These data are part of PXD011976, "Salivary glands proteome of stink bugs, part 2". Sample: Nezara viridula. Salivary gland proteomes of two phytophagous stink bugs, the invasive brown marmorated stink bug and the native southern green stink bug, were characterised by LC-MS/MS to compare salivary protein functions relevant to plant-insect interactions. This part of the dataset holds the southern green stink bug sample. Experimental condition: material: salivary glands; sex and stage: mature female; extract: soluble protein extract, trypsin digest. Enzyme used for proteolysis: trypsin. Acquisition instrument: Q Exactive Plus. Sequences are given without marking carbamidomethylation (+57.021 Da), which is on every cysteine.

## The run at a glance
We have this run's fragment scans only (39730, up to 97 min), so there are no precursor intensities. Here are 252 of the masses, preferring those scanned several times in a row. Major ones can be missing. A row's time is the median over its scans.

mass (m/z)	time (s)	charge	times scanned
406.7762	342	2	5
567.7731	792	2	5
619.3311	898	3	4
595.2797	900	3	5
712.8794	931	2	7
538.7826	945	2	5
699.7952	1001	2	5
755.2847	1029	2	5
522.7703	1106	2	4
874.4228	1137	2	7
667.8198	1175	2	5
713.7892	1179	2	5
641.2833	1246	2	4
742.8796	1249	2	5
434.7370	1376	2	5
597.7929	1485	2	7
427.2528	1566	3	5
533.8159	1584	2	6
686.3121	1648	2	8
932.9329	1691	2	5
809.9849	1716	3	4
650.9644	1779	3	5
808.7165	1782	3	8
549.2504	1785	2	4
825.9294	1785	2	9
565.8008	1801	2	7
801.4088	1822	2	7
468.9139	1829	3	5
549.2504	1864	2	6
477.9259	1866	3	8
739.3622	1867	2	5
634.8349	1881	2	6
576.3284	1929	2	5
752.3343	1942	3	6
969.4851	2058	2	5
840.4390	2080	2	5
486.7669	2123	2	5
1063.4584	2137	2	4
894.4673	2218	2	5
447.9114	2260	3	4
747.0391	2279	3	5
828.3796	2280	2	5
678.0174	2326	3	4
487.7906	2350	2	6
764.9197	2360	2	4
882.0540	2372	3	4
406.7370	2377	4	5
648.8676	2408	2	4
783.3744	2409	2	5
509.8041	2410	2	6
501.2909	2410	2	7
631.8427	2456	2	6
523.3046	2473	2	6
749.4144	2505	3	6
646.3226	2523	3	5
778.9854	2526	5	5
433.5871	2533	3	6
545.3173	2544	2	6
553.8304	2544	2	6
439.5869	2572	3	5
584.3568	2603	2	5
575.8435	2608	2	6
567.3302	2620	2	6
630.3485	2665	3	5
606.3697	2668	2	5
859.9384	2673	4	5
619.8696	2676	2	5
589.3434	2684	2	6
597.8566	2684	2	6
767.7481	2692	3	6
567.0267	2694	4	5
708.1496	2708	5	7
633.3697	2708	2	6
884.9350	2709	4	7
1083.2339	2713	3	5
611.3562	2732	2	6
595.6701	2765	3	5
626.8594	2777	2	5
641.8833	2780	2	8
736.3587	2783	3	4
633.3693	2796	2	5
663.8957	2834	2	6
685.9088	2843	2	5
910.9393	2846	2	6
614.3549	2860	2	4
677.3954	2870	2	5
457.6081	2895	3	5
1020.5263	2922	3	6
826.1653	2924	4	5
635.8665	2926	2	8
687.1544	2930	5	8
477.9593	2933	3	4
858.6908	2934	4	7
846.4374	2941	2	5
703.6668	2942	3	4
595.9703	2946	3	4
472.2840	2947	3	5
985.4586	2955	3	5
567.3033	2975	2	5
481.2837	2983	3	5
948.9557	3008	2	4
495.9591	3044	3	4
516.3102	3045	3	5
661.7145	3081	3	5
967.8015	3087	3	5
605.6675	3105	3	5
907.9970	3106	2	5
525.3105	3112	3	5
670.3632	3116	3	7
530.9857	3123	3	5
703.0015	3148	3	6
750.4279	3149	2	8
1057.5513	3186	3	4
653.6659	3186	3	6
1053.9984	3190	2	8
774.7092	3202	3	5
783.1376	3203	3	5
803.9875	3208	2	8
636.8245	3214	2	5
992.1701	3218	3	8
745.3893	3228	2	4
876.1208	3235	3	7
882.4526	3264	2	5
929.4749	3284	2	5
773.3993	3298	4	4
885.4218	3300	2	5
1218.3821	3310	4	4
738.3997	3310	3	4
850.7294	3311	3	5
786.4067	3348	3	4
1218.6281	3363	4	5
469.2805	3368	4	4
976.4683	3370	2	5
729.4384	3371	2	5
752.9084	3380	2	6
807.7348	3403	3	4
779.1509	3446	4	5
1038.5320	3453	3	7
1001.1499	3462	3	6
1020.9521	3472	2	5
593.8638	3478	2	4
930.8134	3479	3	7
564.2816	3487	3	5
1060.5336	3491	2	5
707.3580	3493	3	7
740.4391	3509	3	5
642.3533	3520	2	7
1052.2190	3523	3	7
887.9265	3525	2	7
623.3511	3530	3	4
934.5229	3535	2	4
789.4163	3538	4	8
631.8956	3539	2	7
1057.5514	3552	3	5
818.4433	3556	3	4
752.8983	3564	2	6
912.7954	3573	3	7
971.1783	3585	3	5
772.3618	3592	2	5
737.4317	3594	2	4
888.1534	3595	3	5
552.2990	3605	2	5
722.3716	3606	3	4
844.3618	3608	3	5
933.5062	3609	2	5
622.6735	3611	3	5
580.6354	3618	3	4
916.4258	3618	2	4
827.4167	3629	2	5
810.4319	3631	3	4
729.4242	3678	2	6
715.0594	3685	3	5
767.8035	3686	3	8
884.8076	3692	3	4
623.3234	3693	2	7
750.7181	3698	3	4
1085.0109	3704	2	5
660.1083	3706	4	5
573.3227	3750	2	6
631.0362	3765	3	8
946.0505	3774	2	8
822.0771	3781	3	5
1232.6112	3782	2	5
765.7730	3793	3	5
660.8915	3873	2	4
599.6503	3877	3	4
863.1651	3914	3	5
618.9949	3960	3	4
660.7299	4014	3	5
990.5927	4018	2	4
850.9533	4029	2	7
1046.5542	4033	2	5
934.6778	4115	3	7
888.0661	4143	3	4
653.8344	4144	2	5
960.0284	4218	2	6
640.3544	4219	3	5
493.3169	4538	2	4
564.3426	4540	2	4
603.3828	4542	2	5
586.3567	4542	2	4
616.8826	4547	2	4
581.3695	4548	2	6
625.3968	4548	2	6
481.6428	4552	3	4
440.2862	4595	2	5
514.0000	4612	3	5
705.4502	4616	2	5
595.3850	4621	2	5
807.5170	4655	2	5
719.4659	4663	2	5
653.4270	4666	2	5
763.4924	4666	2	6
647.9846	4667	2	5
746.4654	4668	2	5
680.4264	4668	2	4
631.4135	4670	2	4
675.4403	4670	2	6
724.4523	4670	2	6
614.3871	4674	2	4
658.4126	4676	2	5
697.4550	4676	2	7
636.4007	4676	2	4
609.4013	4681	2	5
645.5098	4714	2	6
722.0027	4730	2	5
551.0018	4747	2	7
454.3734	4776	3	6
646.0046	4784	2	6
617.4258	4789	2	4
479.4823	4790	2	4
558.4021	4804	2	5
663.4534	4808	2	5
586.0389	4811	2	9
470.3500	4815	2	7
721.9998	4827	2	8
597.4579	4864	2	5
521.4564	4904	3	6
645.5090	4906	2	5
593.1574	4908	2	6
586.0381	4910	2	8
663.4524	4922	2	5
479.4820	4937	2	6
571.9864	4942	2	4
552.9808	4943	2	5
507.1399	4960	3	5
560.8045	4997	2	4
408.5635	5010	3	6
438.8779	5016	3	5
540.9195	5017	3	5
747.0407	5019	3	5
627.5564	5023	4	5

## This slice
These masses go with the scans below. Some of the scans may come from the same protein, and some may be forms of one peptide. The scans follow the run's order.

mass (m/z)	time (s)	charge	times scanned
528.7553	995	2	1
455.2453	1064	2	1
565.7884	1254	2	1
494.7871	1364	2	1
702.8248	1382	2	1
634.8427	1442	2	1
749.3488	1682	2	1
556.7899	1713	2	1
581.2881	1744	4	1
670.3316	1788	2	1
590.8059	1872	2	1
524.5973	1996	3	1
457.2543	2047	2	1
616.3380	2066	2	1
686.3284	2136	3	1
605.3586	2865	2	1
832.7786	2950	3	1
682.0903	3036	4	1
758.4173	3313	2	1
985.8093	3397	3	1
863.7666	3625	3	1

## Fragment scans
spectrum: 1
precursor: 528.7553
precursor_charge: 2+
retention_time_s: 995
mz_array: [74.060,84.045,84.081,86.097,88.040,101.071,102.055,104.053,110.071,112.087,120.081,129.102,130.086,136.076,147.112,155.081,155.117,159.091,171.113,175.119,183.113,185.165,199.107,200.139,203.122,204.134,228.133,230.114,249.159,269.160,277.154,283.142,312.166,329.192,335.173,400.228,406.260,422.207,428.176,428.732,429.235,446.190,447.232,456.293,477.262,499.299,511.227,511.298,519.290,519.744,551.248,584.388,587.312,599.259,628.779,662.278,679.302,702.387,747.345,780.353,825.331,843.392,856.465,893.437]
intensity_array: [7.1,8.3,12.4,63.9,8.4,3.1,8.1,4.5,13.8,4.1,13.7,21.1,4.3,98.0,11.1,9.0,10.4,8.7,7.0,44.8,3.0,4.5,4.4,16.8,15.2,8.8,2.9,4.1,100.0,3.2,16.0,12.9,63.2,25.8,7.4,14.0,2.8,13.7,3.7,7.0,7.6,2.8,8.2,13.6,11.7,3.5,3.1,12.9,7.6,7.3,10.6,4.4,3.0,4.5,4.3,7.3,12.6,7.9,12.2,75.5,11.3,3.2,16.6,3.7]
Peptide matches:
1. YITQESMGK (99%)
From: Eukaryotic translation initiation factor 4 gamma 2 (NEZAVI_LOCUS8815, A0A9P0HCI3)
Fragment assignments:
T immonium 74.060
E-H2O immonium 84.045
K-NH3 immonium 84.081
L/I immonium 86.097
Q immonium 101.071
E immonium 102.055
M immonium 104.053
y1-H2O 129.102
y1-NH3 130.086
Y immonium 136.076
y1 147.112
y2 204.134
int(TQ) 230.114
a2 249.159
b2 277.154
y3 335.173
y4 422.207
int(TQES) 446.190
parent-H2O++ 519.744
y5 551.248
y6-NH3 662.278
y6 679.302
y7 780.353
y8 893.437

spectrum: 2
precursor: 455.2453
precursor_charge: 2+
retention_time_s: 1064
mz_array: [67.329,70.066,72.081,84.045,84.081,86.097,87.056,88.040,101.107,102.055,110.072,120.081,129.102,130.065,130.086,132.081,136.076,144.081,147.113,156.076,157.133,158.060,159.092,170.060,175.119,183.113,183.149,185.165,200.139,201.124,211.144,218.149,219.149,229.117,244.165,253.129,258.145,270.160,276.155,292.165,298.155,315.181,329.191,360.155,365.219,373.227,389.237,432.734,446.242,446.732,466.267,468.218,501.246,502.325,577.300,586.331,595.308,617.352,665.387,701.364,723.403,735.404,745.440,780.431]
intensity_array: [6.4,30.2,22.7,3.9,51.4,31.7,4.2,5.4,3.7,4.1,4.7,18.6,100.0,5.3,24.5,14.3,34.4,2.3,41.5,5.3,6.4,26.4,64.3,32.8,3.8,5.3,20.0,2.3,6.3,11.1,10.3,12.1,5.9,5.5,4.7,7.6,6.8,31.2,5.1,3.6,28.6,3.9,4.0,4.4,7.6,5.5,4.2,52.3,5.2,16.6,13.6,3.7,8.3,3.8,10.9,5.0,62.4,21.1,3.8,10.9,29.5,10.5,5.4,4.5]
Peptide matches:
1. WKETFAK (99%)
From: Sialin (NEZAVI_LOCUS2691, A0A9P0H1S0)
Fragment assignments:
E-H2O immonium 84.045
K-NH3 immonium 84.081
K immonium 101.107
E immonium 102.055
F immonium 120.081
y1-H2O 129.102
y1-NH3 130.086
y1 147.113
W immonium 159.092
y2-H2O 200.139
y2-NH3 201.124
y2 218.149
y5++ 298.155
b2 315.181
y3 365.219
parent-H2O++ 446.242
parent-NH3++ 446.732
y4 466.267
y5-H2O 577.300
y5 595.308
y6 723.403
Further peaks fit a co-eluting peptide: YKDILEK/2 at m/z 454.76, with y2 276.155, b2 292.165, y3 389.237, y4 502.325, y5 617.352, y6 745.440

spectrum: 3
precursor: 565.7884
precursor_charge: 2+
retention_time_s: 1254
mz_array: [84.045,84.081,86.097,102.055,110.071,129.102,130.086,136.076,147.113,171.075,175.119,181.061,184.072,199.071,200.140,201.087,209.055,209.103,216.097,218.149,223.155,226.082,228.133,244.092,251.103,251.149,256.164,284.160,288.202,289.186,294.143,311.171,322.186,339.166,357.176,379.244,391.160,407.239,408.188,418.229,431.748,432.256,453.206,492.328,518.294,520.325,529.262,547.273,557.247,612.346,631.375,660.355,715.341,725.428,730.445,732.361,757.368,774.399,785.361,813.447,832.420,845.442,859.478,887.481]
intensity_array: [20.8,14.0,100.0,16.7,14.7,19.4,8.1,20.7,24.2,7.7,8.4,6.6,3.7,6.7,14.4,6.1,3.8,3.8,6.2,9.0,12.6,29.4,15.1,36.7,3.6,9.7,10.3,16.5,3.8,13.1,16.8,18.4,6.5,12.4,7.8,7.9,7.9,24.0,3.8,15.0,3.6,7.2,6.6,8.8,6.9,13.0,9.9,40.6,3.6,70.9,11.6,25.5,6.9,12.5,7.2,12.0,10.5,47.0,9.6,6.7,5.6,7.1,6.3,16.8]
Peptide matches:
1. ENINIEEAAK (99%)
From: Ras-related protein Rab (NEZAVI_LOCUS14129, A0A9P0HRJ5)
Fragment assignments:
E-H2O immonium 84.045
K-NH3 immonium 84.081
L/I immonium 86.097
a1 102.055
y1-H2O 129.102
y1-NH3 130.086
y1 147.113
y2-H2O 200.140
int(EA) 201.087
a2 216.097
y2 218.149
b2-H2O 226.082
int(NI) 228.133
b2 244.092
y3 289.186
b3-H2O 339.166
b3 357.176
y4 418.229
b4-H2O 453.206
y5-H2O 529.262
y5 547.273
y6 660.355
y7-NH3 757.368
y7 774.399
y8 887.481

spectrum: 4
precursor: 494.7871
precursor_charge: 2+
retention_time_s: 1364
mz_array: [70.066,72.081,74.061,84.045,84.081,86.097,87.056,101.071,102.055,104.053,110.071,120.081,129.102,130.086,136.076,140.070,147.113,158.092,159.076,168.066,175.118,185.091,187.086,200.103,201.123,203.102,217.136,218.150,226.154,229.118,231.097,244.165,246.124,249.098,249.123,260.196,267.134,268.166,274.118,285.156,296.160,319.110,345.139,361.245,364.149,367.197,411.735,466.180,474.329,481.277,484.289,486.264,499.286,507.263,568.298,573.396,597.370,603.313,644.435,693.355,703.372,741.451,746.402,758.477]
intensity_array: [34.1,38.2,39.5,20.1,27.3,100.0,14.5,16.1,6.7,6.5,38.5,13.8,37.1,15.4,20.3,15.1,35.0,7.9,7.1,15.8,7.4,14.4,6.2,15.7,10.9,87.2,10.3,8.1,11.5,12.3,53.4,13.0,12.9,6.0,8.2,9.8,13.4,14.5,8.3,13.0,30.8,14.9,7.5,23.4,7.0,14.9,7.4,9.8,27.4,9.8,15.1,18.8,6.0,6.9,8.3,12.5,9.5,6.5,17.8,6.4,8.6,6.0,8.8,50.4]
Peptide matches:
1. TENAVITIK (99%)
From: Gelsolin-like domain-containing protein (NEZAVI_LOCUS11193, A0A9P0HHX9)
Fragment assignments:
V immonium 72.081
a1 74.061
E-H2O immonium 84.045
K-NH3 immonium 84.081
L/I immonium 86.097
N immonium 87.056
E immonium 102.055
y1-H2O 129.102
y1-NH3 130.086
y1 147.113
a2 203.102
b2 231.097
y2 260.196
int(NAV) 285.156
b3 345.139
y3 361.245
y4 474.329
y5 573.396
y6 644.435
y7-NH3 741.451
y7 758.477

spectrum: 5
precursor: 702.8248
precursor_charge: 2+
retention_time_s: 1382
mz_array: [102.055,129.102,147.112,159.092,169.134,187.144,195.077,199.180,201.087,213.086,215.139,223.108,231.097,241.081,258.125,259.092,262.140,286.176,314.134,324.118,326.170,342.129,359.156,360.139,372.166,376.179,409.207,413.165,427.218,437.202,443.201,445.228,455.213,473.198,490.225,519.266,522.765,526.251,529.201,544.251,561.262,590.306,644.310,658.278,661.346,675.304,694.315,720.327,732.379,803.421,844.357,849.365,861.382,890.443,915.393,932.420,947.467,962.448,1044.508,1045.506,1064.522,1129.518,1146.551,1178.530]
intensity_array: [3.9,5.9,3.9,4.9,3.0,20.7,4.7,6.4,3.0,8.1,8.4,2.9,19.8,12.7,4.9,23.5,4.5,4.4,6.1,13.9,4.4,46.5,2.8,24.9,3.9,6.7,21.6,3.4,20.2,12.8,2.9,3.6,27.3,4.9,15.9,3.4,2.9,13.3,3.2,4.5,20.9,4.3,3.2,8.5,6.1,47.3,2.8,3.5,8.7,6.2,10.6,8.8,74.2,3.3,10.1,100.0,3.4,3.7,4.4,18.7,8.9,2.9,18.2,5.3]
Peptide matches:
1. EETIAWNANNDK (99%)
From: Sialin (NEZAVI_LOCUS2691, A0A9P0H1S0)
Fragment assignments:
a1 102.055
y1-H2O 129.102
y1 147.112
W immonium 159.092
int(TI-CO) 187.144
int(TI) 215.139
a2 231.097
b2-H2O 241.081
int(AW) 258.125
b2 259.092
y2 262.140
int(TIA) 286.176
b3-H2O 342.129
y3-NH3 359.156
b3 360.139
int(AWN) 372.166
y3 376.179
int(AWNA) 443.201
b4-H2O 455.213
y4-NH3 473.198
y4 490.225
b5-H2O 526.251
y5 561.262
y6-NH3 658.278
y6 675.304
parent-NH3++ 694.315
y7-NH3 844.357
y7 861.382
y8-NH3 915.393
y8 932.420
y9 1045.506
y10-NH3 1129.518
y10 1146.551

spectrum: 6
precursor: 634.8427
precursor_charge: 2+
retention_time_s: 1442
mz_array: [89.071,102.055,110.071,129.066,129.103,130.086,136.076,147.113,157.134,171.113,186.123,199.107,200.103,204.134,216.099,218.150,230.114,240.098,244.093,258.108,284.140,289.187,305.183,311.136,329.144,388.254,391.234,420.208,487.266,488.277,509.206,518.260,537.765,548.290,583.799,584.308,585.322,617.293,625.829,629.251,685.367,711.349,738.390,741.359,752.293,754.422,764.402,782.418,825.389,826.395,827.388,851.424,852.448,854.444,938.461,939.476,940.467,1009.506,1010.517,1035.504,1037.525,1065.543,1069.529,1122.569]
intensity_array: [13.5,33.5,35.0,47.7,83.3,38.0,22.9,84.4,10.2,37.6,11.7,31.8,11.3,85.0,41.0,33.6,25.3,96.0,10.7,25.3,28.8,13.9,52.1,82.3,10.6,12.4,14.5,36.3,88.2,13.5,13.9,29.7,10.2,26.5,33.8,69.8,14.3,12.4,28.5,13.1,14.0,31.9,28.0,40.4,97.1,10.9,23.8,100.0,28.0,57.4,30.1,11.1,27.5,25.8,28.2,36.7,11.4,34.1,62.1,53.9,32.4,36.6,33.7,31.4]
Peptide matches:
1. RENLAPTPWGK (75%)
From: Sialin (NEZAVI_LOCUS2691, A0A9P0H1S0), if the peptide is right
Fragment assignments:
E immonium 102.055
y1-H2O 129.103
y1-NH3 130.086
y1 147.113
y2-H2O 186.123
y2 204.134
y4 487.266
parent-H2O++ 625.829
y6 685.367
y7-H2O 738.390
a7 754.422
b7-H2O 764.402
b7 782.418
b9 1065.543
b10 1122.569

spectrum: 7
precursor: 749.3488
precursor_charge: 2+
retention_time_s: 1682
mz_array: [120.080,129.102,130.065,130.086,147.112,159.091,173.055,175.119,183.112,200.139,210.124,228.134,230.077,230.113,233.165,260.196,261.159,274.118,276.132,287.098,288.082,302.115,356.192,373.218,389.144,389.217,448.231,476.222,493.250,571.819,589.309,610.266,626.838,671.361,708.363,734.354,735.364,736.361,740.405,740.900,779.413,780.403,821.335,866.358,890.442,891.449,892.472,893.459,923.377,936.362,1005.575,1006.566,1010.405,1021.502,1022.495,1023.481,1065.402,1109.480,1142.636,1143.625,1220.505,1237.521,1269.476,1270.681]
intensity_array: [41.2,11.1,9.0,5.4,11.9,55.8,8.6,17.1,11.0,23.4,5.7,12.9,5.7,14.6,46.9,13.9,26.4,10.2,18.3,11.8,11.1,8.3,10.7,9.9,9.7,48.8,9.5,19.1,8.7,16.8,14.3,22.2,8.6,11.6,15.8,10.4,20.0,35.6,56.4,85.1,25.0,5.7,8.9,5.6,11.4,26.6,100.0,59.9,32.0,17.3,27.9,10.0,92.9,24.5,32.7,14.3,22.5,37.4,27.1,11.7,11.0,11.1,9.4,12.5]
Peptide matches:
1. LFQVSGSCEDDIK (99%)
From: Gelsolin-like domain-containing protein (NEZAVI_LOCUS11193, A0A9P0HHX9)
Fragment assignments:
F immonium 120.080
y1-H2O 129.102
y1-NH3 130.086
y1 147.112
a2 233.165
y2 260.196
b2 261.159
b3 389.217
y11-H2O++ 610.266
y7 866.358
y8 923.377
y9 1010.405
y10 1109.480
y11 1237.521
Further peaks fit a co-eluting peptide: QVQHILASTFPTR/2 at m/z 749.41, with y1 175.119, b2 228.134, b3 356.192, y3 373.218, b4 493.250, y6 708.363, y9 1005.575, y10 1142.636, y11 1270.681

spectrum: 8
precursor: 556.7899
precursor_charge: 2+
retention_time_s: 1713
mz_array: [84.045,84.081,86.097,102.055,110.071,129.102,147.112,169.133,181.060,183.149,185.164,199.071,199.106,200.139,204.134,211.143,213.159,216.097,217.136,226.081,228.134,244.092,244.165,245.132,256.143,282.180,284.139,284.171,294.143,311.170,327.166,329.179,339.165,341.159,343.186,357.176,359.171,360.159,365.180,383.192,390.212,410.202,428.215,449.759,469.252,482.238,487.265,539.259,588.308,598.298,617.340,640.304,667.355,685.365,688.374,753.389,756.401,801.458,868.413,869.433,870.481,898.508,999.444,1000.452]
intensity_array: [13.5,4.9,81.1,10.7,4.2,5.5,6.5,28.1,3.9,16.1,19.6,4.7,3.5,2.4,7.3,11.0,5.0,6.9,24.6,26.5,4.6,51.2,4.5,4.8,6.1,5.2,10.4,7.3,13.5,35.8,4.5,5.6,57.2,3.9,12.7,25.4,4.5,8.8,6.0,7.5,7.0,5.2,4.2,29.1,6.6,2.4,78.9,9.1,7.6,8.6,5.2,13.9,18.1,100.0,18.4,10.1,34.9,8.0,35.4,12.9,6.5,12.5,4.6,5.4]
Peptide matches:
1. ENLAPTPWGK (99%)
From: Sialin (NEZAVI_LOCUS2691, A0A9P0H1S0)
Fragment assignments:
E-H2O immonium 84.045
K-NH3 immonium 84.081
L/I immonium 86.097
a1 102.055
y1-H2O 129.102
y1 147.112
int(PT) 199.106
int(NL-CO) 200.139
y2 204.134
a2 216.097
b2-H2O 226.081
int(NL) 228.134
b2 244.092
int(PW-CO) 256.143
int(LAP) 282.180
int(PW) 284.139
a3 329.179
b3-H2O 339.165
int(PWG) 341.159
y6++ 343.186
b3 357.176
y3 390.212
b4-H2O 410.202
b4 428.215
y4-H2O 469.252
int(PTPW) 482.238
y4 487.265
int(PTPWG) 539.259
y5 588.308
y6-H2O 667.355
y6 685.365
y7 756.401
Further peaks fit a co-eluting peptide: LVPLAYGIHK/2 at m/z 555.84, with b2 213.159, y2 284.171, y5 617.340, y6 688.374, y7 801.458, y8 898.508

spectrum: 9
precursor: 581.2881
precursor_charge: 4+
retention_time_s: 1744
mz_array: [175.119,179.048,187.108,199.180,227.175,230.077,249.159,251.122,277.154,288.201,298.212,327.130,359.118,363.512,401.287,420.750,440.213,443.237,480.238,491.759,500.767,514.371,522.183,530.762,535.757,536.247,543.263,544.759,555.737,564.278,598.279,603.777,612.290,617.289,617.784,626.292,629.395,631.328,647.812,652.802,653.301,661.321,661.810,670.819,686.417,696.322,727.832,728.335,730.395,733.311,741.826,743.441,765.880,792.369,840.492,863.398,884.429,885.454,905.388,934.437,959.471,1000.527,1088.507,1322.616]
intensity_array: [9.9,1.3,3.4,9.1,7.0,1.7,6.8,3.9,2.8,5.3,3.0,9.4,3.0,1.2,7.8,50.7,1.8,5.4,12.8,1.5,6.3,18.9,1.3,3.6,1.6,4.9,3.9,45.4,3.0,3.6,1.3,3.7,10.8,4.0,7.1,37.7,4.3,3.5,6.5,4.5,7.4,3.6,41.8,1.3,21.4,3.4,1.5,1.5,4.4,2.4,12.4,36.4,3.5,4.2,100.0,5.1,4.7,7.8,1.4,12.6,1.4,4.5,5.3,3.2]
Peptide matches:
1. HKDHIVNDEYACPGGDLILR (99%)
From: Sialin (NEZAVI_LOCUS2691, A0A9P0H1S0)
Fragment assignments:
y1 175.119
int(LI-CO) 199.180
int(LI) 227.175
int(ND) 230.077
y2 288.201
int(PGGD) 327.130
int(NDE) 359.118
b9+++ 363.512
y3 401.287
y8++ 420.750
int(PGGDL) 440.213
b8++ 480.238
y9-H2O++ 491.759
y9++ 500.767
y4 514.371
int(NDEY) 522.183
b9-H2O++ 535.757
b9-NH3++ 536.247
b9++ 544.759
b10-H2O++ 617.289
b10-NH3++ 617.784
b10++ 626.292
y5 629.395
b5 631.328
b11-H2O++ 652.802
b11-NH3++ 653.301
b11++ 661.810
y6 686.417
b6 730.395
b12-NH3++ 733.311
b12++ 741.826
y7 743.441
y8 840.492
b8 959.471
y9 1000.527
b9 1088.507
b11 1322.616

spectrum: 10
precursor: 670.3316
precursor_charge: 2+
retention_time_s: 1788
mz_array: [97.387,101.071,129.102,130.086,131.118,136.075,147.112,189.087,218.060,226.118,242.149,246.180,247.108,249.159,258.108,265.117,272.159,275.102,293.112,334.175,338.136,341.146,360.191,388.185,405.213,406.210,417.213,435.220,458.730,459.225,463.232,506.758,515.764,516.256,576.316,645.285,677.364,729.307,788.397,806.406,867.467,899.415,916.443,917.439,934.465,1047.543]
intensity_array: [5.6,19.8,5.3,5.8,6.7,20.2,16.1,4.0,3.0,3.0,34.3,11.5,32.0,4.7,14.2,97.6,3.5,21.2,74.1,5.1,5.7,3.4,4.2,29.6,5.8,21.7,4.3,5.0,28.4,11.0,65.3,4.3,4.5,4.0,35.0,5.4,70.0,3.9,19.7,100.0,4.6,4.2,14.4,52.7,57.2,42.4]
Peptide matches:
1. EYLQETLGCVK (99%)
From: Sialin (NEZAVI_LOCUS2691, A0A9P0H1S0)
Fragment assignments:
Q immonium 101.071
y1-H2O 129.102
y1-NH3 130.086
Y immonium 136.075
y1 147.112
int(GC) 218.060
int(LQ) 242.149
y2 246.180
int(QE) 258.108
a2 265.117
int(TLG) 272.159
b2-H2O 275.102
b2 293.112
b3-H2O 388.185
int(YLQ) 405.213
y3 406.210
y8-H2O++ 458.730
y8-NH3++ 459.225
y4 463.232
y9-NH3++ 515.764
y5 576.316
b5-H2O 645.285
y6 677.364
y7-H2O 788.397
y7 806.406
b8-H2O 916.443
y9 1047.543

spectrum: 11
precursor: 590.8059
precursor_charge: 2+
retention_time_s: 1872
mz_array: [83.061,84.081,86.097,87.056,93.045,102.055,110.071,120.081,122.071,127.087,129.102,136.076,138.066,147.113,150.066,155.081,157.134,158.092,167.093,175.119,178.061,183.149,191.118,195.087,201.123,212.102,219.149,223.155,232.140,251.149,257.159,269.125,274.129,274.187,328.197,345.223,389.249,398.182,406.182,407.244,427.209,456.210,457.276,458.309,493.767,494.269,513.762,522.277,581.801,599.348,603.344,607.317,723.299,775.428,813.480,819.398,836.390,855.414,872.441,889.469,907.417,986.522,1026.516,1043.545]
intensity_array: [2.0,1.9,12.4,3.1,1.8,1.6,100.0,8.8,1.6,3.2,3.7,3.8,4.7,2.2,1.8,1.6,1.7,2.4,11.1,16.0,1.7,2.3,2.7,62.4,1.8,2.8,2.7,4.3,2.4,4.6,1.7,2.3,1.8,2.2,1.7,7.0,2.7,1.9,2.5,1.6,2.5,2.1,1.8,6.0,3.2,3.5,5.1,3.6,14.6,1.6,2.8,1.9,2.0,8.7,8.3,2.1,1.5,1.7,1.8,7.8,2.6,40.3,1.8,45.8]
Peptide matches:
1. HGPNWMIAVR (99%)
From: Sialin (NEZAVI_LOCUS2691, A0A9P0H1S0)
Fragment assignments:
L/I immonium 86.097
N immonium 87.056
H immonium 110.071
int(GP-CO) 127.087
int(GP) 155.081
y1-NH3 158.092
a2 167.093
y1 175.119
b2 195.087
int(PN) 212.102
y2-NH3 257.159
int(GPN) 269.125
b3-H2O 274.129
y2 274.187
y3-NH3 328.197
y3 345.223
int(PNW) 398.182
b4 406.182
y4 458.309
y8++ 493.767
y8++ 13C 494.269
y9-NH3++ 513.762
y9++ 522.277
parent-H2O++ 581.801
b6 723.299
y6 775.428
b7 836.390
y7-NH3 872.441
y7 889.469
b8 907.417
y8 986.522
y9-NH3 1026.516
y9 1043.545
Further peaks fit a co-eluting peptide: HLEINPDHPIVDTLR/3 at m/z 590.32, with b2 251.149, y3 389.249, y5 603.344, b5 607.317, y7 813.480, b7 819.398

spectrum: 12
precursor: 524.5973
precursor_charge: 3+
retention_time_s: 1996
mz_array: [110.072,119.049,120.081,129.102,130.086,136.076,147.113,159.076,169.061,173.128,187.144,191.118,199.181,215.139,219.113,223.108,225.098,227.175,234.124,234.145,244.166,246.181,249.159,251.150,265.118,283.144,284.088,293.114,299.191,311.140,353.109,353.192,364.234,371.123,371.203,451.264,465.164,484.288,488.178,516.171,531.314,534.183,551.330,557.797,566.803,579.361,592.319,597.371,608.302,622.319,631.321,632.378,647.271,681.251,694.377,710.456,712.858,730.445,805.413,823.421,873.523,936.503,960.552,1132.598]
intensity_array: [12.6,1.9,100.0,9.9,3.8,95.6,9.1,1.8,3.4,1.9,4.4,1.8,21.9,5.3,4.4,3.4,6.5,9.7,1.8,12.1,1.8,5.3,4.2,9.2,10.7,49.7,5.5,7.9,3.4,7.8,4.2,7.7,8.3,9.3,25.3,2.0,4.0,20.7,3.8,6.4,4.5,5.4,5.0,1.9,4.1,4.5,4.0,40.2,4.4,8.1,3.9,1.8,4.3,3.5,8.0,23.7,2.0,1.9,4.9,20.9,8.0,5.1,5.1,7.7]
Peptide matches:
1. FYEGDSYILLHSK (99%)
From: Gelsolin-like domain-containing protein (NEZAVI_LOCUS11193, A0A9P0HHX9)
Fragment assignments:
H immonium 110.072
F immonium 120.081
y1-H2O 129.102
y1-NH3 130.086
Y immonium 136.076
y1 147.113
int(IL-CO) 199.181
int(HS) 225.098
int(IL) 227.175
y2 234.145
int(LH) 251.150
int(YE-CO) 265.118
a2 283.144
int(YE) 293.114
y5++ 299.191
b2 311.140
y3-H2O 353.192
int(LLH) 364.234
y3 371.203
int(LLHS) 451.264
int(YEGD) 465.164
y4 484.288
y10-H2O++ 557.797
y10++ 566.803
y5-H2O 579.361
y5 597.371
y11-H2O++ 622.319
y11++ 631.321
b6-H2O 681.251
y6 710.456
y12++ 712.858
y7 873.523
y8 960.552
y10 1132.598

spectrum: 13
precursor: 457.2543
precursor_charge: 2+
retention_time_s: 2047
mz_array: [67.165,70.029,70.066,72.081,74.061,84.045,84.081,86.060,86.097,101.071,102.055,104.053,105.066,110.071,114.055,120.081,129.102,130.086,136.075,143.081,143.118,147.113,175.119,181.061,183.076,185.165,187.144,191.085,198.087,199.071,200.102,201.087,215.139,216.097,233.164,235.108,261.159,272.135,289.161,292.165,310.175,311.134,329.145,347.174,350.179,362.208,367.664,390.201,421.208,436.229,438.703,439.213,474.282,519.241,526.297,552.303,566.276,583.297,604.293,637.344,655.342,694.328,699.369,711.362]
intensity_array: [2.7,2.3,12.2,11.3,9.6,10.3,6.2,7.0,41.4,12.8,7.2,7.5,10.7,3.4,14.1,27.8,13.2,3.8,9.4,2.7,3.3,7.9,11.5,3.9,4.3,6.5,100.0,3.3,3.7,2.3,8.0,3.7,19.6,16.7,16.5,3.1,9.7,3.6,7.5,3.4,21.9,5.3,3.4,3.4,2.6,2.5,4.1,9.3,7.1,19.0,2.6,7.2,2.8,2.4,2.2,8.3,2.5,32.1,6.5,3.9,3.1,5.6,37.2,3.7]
Peptide matches:
1. TLFLEYK (99%)
From: carnitine O-palmitoyltransferase (NEZAVI_LOCUS5582, A0A9P0EBS8)
Fragment assignments:
a1 74.061
E-H2O immonium 84.045
K-NH3 immonium 84.081
L/I immonium 86.097
E immonium 102.055
F immonium 120.081
y1-H2O 129.102
y1-NH3 130.086
Y immonium 136.075
y1 147.113
a2 187.144
b2 215.139
int(LF-CO) 233.164
int(LF) 261.159
y2-H2O 292.165
y2 310.175
b3 362.208
int(FLE) 390.201
y3-H2O 421.208
y3 439.213
y4 552.303
y5 699.369

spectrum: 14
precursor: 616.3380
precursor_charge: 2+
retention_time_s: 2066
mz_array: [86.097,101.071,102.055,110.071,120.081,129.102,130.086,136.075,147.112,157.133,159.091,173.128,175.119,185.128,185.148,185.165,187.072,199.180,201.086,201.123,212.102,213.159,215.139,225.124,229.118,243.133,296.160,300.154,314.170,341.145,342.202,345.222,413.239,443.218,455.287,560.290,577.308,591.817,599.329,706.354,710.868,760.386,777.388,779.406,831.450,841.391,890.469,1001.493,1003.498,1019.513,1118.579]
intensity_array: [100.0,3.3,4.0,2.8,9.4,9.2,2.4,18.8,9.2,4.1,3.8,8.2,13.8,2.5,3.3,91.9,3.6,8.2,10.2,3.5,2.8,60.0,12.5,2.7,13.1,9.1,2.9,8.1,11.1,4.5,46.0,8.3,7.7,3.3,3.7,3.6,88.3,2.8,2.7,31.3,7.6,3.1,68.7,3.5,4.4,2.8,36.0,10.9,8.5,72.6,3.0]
Peptide matches:
1. IVELAEPSAFR (99%)
From: Gelsolin-like domain-containing protein (NEZAVI_LOCUS11193, A0A9P0HHX9)
Fragment assignments:
L/I immonium 86.097
E immonium 102.055
F immonium 120.081
int(LA-CO) 157.133
y1 175.119
int(LA) 185.128
a2 185.165
int(AE) 201.086
int(VE-CO) 201.123
b2 213.159
int(EL-CO) 215.139
int(EL-H2O) 225.124
int(VE) 229.118
int(EL) 243.133
int(ELA-H2O) 296.160
int(ELA) 314.170
b3 342.202
int(VELA) 413.239
b4 455.287
y5 577.308
y6 706.354
y7 777.388
y8 890.469
y9 1019.513
y10 1118.579

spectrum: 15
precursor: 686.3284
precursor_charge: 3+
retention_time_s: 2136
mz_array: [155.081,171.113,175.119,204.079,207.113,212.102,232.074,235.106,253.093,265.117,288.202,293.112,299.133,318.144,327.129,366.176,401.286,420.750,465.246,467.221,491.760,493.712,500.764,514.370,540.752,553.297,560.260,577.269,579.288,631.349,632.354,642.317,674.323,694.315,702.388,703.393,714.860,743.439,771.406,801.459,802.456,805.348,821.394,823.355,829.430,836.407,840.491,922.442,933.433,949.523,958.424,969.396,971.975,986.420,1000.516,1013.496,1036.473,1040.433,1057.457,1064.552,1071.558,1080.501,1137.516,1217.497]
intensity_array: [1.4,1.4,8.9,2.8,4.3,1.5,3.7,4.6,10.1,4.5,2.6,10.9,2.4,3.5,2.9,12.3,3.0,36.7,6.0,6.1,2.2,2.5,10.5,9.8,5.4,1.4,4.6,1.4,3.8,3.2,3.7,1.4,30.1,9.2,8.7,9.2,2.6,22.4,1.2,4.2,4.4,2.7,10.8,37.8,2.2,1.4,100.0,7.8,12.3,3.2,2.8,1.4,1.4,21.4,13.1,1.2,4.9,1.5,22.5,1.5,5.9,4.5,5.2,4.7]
Relative to scan 9, the neutral mass is about 265.16 Da lighter. Shared peaks include scan 9's y2, y3, y4, y7, y8, y8++, y9 and y9++. Shifted by that mass, divided by the ion's charge: that scan's b5 to 366.176 (b3 here), b6 to 465.246 (b4 here), b8 to 694.315 (b6 here), b9 to 823.355 (b7 here), b10++ to 493.712 (b8++ here).
Peptide matches:
1. DHIVNDEYACPGGDLILR (99%)
From: Sialin (NEZAVI_LOCUS2691, A0A9P0H1S0)
Fragment assignments:
int(PG) 155.081
y1 175.119
int(AC-CO) 204.079
int(YA-CO) 207.113
int(PGG) 212.102
int(AC) 232.074
int(YA) 235.106
b2 253.093
int(EY-CO) 265.117
y2 288.202
int(EY) 293.112
int(PGGD) 327.129
b3 366.176
y3 401.286
y8++ 420.750
b4 465.246
y9-H2O++ 491.760
b8++ 493.712
y9++ 500.764
y4 514.370
int(PGGDLI) 553.297
b5 579.288
b6 694.315
y7 743.439
b7-H2O 805.348
b7 823.355
y8 840.491
a8 958.424
b8-NH3 969.396
b8 986.420
y9 1000.516
b9-NH3 1040.433
b9 1057.457
y10 1071.558
b10 1217.497

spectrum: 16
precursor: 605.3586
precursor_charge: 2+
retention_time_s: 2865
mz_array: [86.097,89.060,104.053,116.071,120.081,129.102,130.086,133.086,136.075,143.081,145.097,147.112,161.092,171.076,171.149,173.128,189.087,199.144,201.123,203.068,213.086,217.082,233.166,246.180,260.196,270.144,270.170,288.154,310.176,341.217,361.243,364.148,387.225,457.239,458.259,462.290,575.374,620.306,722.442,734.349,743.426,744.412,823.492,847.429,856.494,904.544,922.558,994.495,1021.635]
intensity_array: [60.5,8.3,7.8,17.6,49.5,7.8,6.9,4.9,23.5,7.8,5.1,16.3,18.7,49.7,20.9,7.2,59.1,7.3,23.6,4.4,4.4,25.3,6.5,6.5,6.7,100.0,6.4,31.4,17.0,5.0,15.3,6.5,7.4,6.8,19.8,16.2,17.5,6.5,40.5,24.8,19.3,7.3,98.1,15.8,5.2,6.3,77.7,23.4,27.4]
Peptide matches:
1. STVVTFLTTLK (99%)
From: Eukaryotic translation initiation factor 4 gamma 2 (NEZAVI_LOCUS8815, A0A9P0HCI3)
Fragment assignments:
L/I immonium 86.097
F immonium 120.081
y1-H2O 129.102
y1-NH3 130.086
y1 147.112
a2 161.092
b2-H2O 171.076
int(VV-CO) 171.149
int(TV-CO) 173.128
b2 189.087
int(VV) 199.144
int(TV) 201.123
y2 260.196
b3-H2O 270.144
b3 288.154
y3 361.243
b4 387.225
y4 462.290
y5 575.374
y6 722.442
y7 823.492
y8-H2O 904.544
y8 922.558
y9 1021.635

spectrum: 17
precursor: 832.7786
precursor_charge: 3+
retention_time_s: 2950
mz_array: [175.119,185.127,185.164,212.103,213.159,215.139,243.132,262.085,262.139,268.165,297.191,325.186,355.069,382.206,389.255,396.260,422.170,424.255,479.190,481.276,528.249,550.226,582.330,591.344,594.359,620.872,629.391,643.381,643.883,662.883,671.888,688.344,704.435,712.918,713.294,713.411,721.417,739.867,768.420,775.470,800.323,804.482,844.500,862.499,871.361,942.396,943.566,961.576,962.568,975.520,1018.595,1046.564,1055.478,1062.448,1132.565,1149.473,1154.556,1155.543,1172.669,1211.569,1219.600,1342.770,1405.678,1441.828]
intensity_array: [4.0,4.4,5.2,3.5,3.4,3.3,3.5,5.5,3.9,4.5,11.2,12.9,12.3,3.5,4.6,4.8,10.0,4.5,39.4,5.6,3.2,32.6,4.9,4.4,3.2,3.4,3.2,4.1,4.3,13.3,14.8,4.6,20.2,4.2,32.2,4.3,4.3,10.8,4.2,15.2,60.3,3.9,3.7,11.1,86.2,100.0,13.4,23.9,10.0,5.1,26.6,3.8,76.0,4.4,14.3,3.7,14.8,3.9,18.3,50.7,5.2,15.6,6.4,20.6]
Peptide matches:
1. KIFTTIASVGPGLGVIAASYAGCDK (99%)
From: Sialin (NEZAVI_LOCUS2691, A0A9P0H1S0)
Fragment assignments:
int(IA) 185.127
int(VI-CO) 185.164
int(GPG) 212.103
int(VI) 213.159
int(TI) 215.139
y2 262.139
int(PGL) 268.165
int(GPGL) 325.186
b3 389.255
y3 422.170
int(PGLGV) 424.255
y4 479.190
y10++ 528.249
y5 550.226
b5 591.344
b13++ 643.381
b13++ 13C 643.883
b14-H2O++ 662.883
b14++ 671.888
b6 704.435
b15-NH3++ 712.918
y6 713.294
b15++ 721.417
y15++ 739.867
b7 775.470
y7 800.323
b17-H2O++ 804.482
b8-H2O 844.500
b8 862.499
y8 871.361
y9 942.396
b9-H2O 943.566
b9 961.576
b10 1018.595
y10 1055.478
y11 1154.556
b12 1172.669
y12 1211.569
b14 1342.770
b15 1441.828

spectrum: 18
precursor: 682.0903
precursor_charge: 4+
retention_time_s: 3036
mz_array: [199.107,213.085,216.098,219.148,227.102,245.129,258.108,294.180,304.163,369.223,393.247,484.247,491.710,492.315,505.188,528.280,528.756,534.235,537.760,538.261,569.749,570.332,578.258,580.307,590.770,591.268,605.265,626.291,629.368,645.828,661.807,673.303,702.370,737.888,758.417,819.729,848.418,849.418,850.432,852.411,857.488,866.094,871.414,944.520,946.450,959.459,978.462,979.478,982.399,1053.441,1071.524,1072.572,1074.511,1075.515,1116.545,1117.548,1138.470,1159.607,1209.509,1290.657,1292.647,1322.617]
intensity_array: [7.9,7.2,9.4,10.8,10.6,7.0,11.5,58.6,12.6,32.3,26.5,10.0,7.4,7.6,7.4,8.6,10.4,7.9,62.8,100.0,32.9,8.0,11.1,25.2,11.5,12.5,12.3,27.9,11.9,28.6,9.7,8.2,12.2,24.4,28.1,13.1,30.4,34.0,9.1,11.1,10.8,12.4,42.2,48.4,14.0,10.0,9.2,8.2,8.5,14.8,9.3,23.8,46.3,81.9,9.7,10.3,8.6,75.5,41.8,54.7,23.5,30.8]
Peptide matches:
1. IGVNAEHSWADAAIMSQSVEHVVFK (99%)
From: carnitine O-palmitoyltransferase (NEZAVI_LOCUS5582, A0A9P0EBS8)
Fragment assignments:
int(SQ) 216.098
int(IM) 245.129
int(ADA) 258.108
y2 294.180
y3 393.247
y4 492.315
y9-NH3++ 528.280
y10++ 580.307
b11++ 590.770
b11++ 13C 591.268
b12++ 626.291
y5 629.368
y11++ 645.828
b13++ 661.807
y12++ 702.370
y13++ 737.888
y6 758.417
y23+++ 852.411
y7 857.488
y24+++ 871.414
y8 944.520
y19++ 1071.524
y9 1072.572
y10 1159.607
y11 1290.657
b13 1322.617
Further peaks fit a co-eluting peptide: FVGLMSMIDPPR/2 at m/z 681.85, with b3 304.163, y3 369.223, y4 484.247, y8 946.450, y10 1116.545

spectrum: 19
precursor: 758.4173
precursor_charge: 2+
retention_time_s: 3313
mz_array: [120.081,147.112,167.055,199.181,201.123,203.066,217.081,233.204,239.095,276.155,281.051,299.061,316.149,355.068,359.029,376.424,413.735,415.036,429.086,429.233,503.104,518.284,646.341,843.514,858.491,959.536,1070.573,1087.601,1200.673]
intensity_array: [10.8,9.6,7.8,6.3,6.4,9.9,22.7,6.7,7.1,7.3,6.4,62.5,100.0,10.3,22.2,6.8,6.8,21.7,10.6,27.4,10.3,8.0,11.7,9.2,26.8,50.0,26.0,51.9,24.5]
Peptide matches:
1. SDLIQTVLQLEEK (99%)
From: Uncharacterized protein (NEZAVI_LOCUS1695, A0A9P0H2S0)
Fragment assignments:
y1 147.112
int(TV) 201.123
b2 203.066
y2 276.155
b3 316.149
b4 429.233
y4 518.284
y5 646.341
y7 858.491
y8 959.536
y9-NH3 1070.573
y9 1087.601
y10 1200.673

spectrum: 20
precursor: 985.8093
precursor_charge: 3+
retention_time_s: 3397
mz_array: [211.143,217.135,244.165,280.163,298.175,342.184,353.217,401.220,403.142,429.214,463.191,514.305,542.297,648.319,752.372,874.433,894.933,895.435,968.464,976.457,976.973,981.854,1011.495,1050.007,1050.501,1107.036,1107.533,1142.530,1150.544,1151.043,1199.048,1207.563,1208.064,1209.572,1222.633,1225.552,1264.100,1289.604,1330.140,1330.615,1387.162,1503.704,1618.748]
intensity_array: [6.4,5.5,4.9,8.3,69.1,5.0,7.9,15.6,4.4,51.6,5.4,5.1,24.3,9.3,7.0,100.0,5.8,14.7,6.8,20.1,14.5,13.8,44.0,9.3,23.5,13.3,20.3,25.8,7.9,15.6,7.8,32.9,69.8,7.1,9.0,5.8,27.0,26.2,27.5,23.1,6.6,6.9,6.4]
Peptide matches:
1. SPLMINSNFYGIDTLFMHPTTNQASR (99%)
From: carnitine O-palmitoyltransferase (NEZAVI_LOCUS5582, A0A9P0EBS8)
Fragment assignments:
int(PL) 211.143
b3-H2O 280.163
b3 298.175
int(PLM) 342.184
a4 401.220
b4 429.214
int(NSNF) 463.191
a5 514.305
b5 542.297
y13++ 752.372
y8 874.433
y16++ 894.933
y17++ 976.457
y9 1011.495
y18++ 1050.007
y19++ 1107.036
y19++ 13C 1107.533
y10 1142.530
y20++ 1150.544
y20++ 13C 1151.043
y21-NH3++ 1199.048
y21++ 1207.563
y21++ 13C 1208.064
y22++ 1264.100
y11 1289.604
y14 1618.748

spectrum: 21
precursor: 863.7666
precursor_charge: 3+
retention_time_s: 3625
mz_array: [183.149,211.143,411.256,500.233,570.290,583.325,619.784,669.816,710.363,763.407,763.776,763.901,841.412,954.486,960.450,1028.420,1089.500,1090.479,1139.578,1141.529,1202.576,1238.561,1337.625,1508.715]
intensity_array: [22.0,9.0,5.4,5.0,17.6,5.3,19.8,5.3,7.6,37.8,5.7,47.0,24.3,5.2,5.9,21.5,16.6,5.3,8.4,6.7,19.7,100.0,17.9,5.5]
Peptide matches:
1. QELEPIMLQGIVPLCSWQYER (90%)
From: carnitine O-palmitoyltransferase (NEZAVI_LOCUS5582, A0A9P0EBS8)
Fragment assignments:
int(PI-CO) 183.149
int(PI) 211.143
b4 500.233
int(PIMLQ) 583.325
y9++ 619.784
b6 710.363
b7 841.412
b8 954.486
y7 1028.420
b10 1139.578
y9 1238.561
y10 1337.625

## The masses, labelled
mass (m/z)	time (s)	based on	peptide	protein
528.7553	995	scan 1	YITQESMGK	Eukaryotic translation initiation factor 4 gamma 2 (A0A9P0HCI3)
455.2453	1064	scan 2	WKETFAK	Sialin (A0A9P0H1S0)
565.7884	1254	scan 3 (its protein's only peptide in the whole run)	ENINIEEAAK	Ras-related protein Rab (A0A9P0HRJ5) (rests on one peptide)
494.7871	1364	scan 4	TENAVITIK	Gelsolin-like domain-containing protein (A0A9P0HHX9)
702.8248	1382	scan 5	EETIAWNANNDK	Sialin (A0A9P0H1S0)
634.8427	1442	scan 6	RENLAPTPWGK (uncertain)	Sialin (A0A9P0H1S0), if the peptide is right
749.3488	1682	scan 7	LFQVSGSCEDDIK	Gelsolin-like domain-containing protein (A0A9P0HHX9)
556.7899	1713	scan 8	ENLAPTPWGK	Sialin (A0A9P0H1S0)
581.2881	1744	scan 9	HKDHIVNDEYACPGGDLILR	Sialin (A0A9P0H1S0)
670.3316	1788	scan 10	EYLQETLGCVK	Sialin (A0A9P0H1S0)
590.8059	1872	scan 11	HGPNWMIAVR	Sialin (A0A9P0H1S0)
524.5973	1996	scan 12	FYEGDSYILLHSK	Gelsolin-like domain-containing protein (A0A9P0HHX9)
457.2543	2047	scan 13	TLFLEYK	carnitine O-palmitoyltransferase (A0A9P0EBS8)
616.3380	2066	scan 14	IVELAEPSAFR	Gelsolin-like domain-containing protein (A0A9P0HHX9)
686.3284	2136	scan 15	DHIVNDEYACPGGDLILR	Sialin (A0A9P0H1S0)
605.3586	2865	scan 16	STVVTFLTTLK	Eukaryotic translation initiation factor 4 gamma 2 (A0A9P0HCI3)
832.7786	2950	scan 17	KIFTTIASVGPGLGVIAASYAGCDK	Sialin (A0A9P0H1S0)
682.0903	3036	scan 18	IGVNAEHSWADAAIMSQSVEHVVFK	carnitine O-palmitoyltransferase (A0A9P0EBS8)
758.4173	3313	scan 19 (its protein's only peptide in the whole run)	SDLIQTVLQLEEK	Uncharacterized protein (A0A9P0H2S0) (rests on one peptide)
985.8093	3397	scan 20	SPLMINSNFYGIDTLFMHPTTNQASR	carnitine O-palmitoyltransferase (A0A9P0EBS8)
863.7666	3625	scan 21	QELEPIMLQGIVPLCSWQYER	carnitine O-palmitoyltransferase (A0A9P0EBS8)

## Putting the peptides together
- Scans 1 and 16: 2 peptides of Eukaryotic translation initiation factor 4 gamma 2 (NEZAVI_LOCUS8815, A0A9P0HCI3). These scans cover residues 422-432 and 603-611 of its 717 residues.
- Scans 2, 5, 8, 9, 10, 11, 15 and 17: 8 peptides of Sialin (NEZAVI_LOCUS2691, A0A9P0H1S0). These scans cover residues 10-16, 56-75, 142-151, 249-259, 262-271, 352-376 and 481-492 of its 506 residues. Scan 6 may belong here too.
- Scans 4, 7, 12 and 14: 4 peptides of Gelsolin-like domain-containing protein (NEZAVI_LOCUS11193, A0A9P0HHX9). These scans cover residues 63-75, 362-372, 541-553 and 712-720 of its 758 residues.
- Scans 13, 18, 20 and 21: 4 peptides of carnitine O-palmitoyltransferase (NEZAVI_LOCUS5582, A0A9P0EBS8). These scans cover residues 244-269, 287-307, 463-487 and 758-764 of its 771 residues.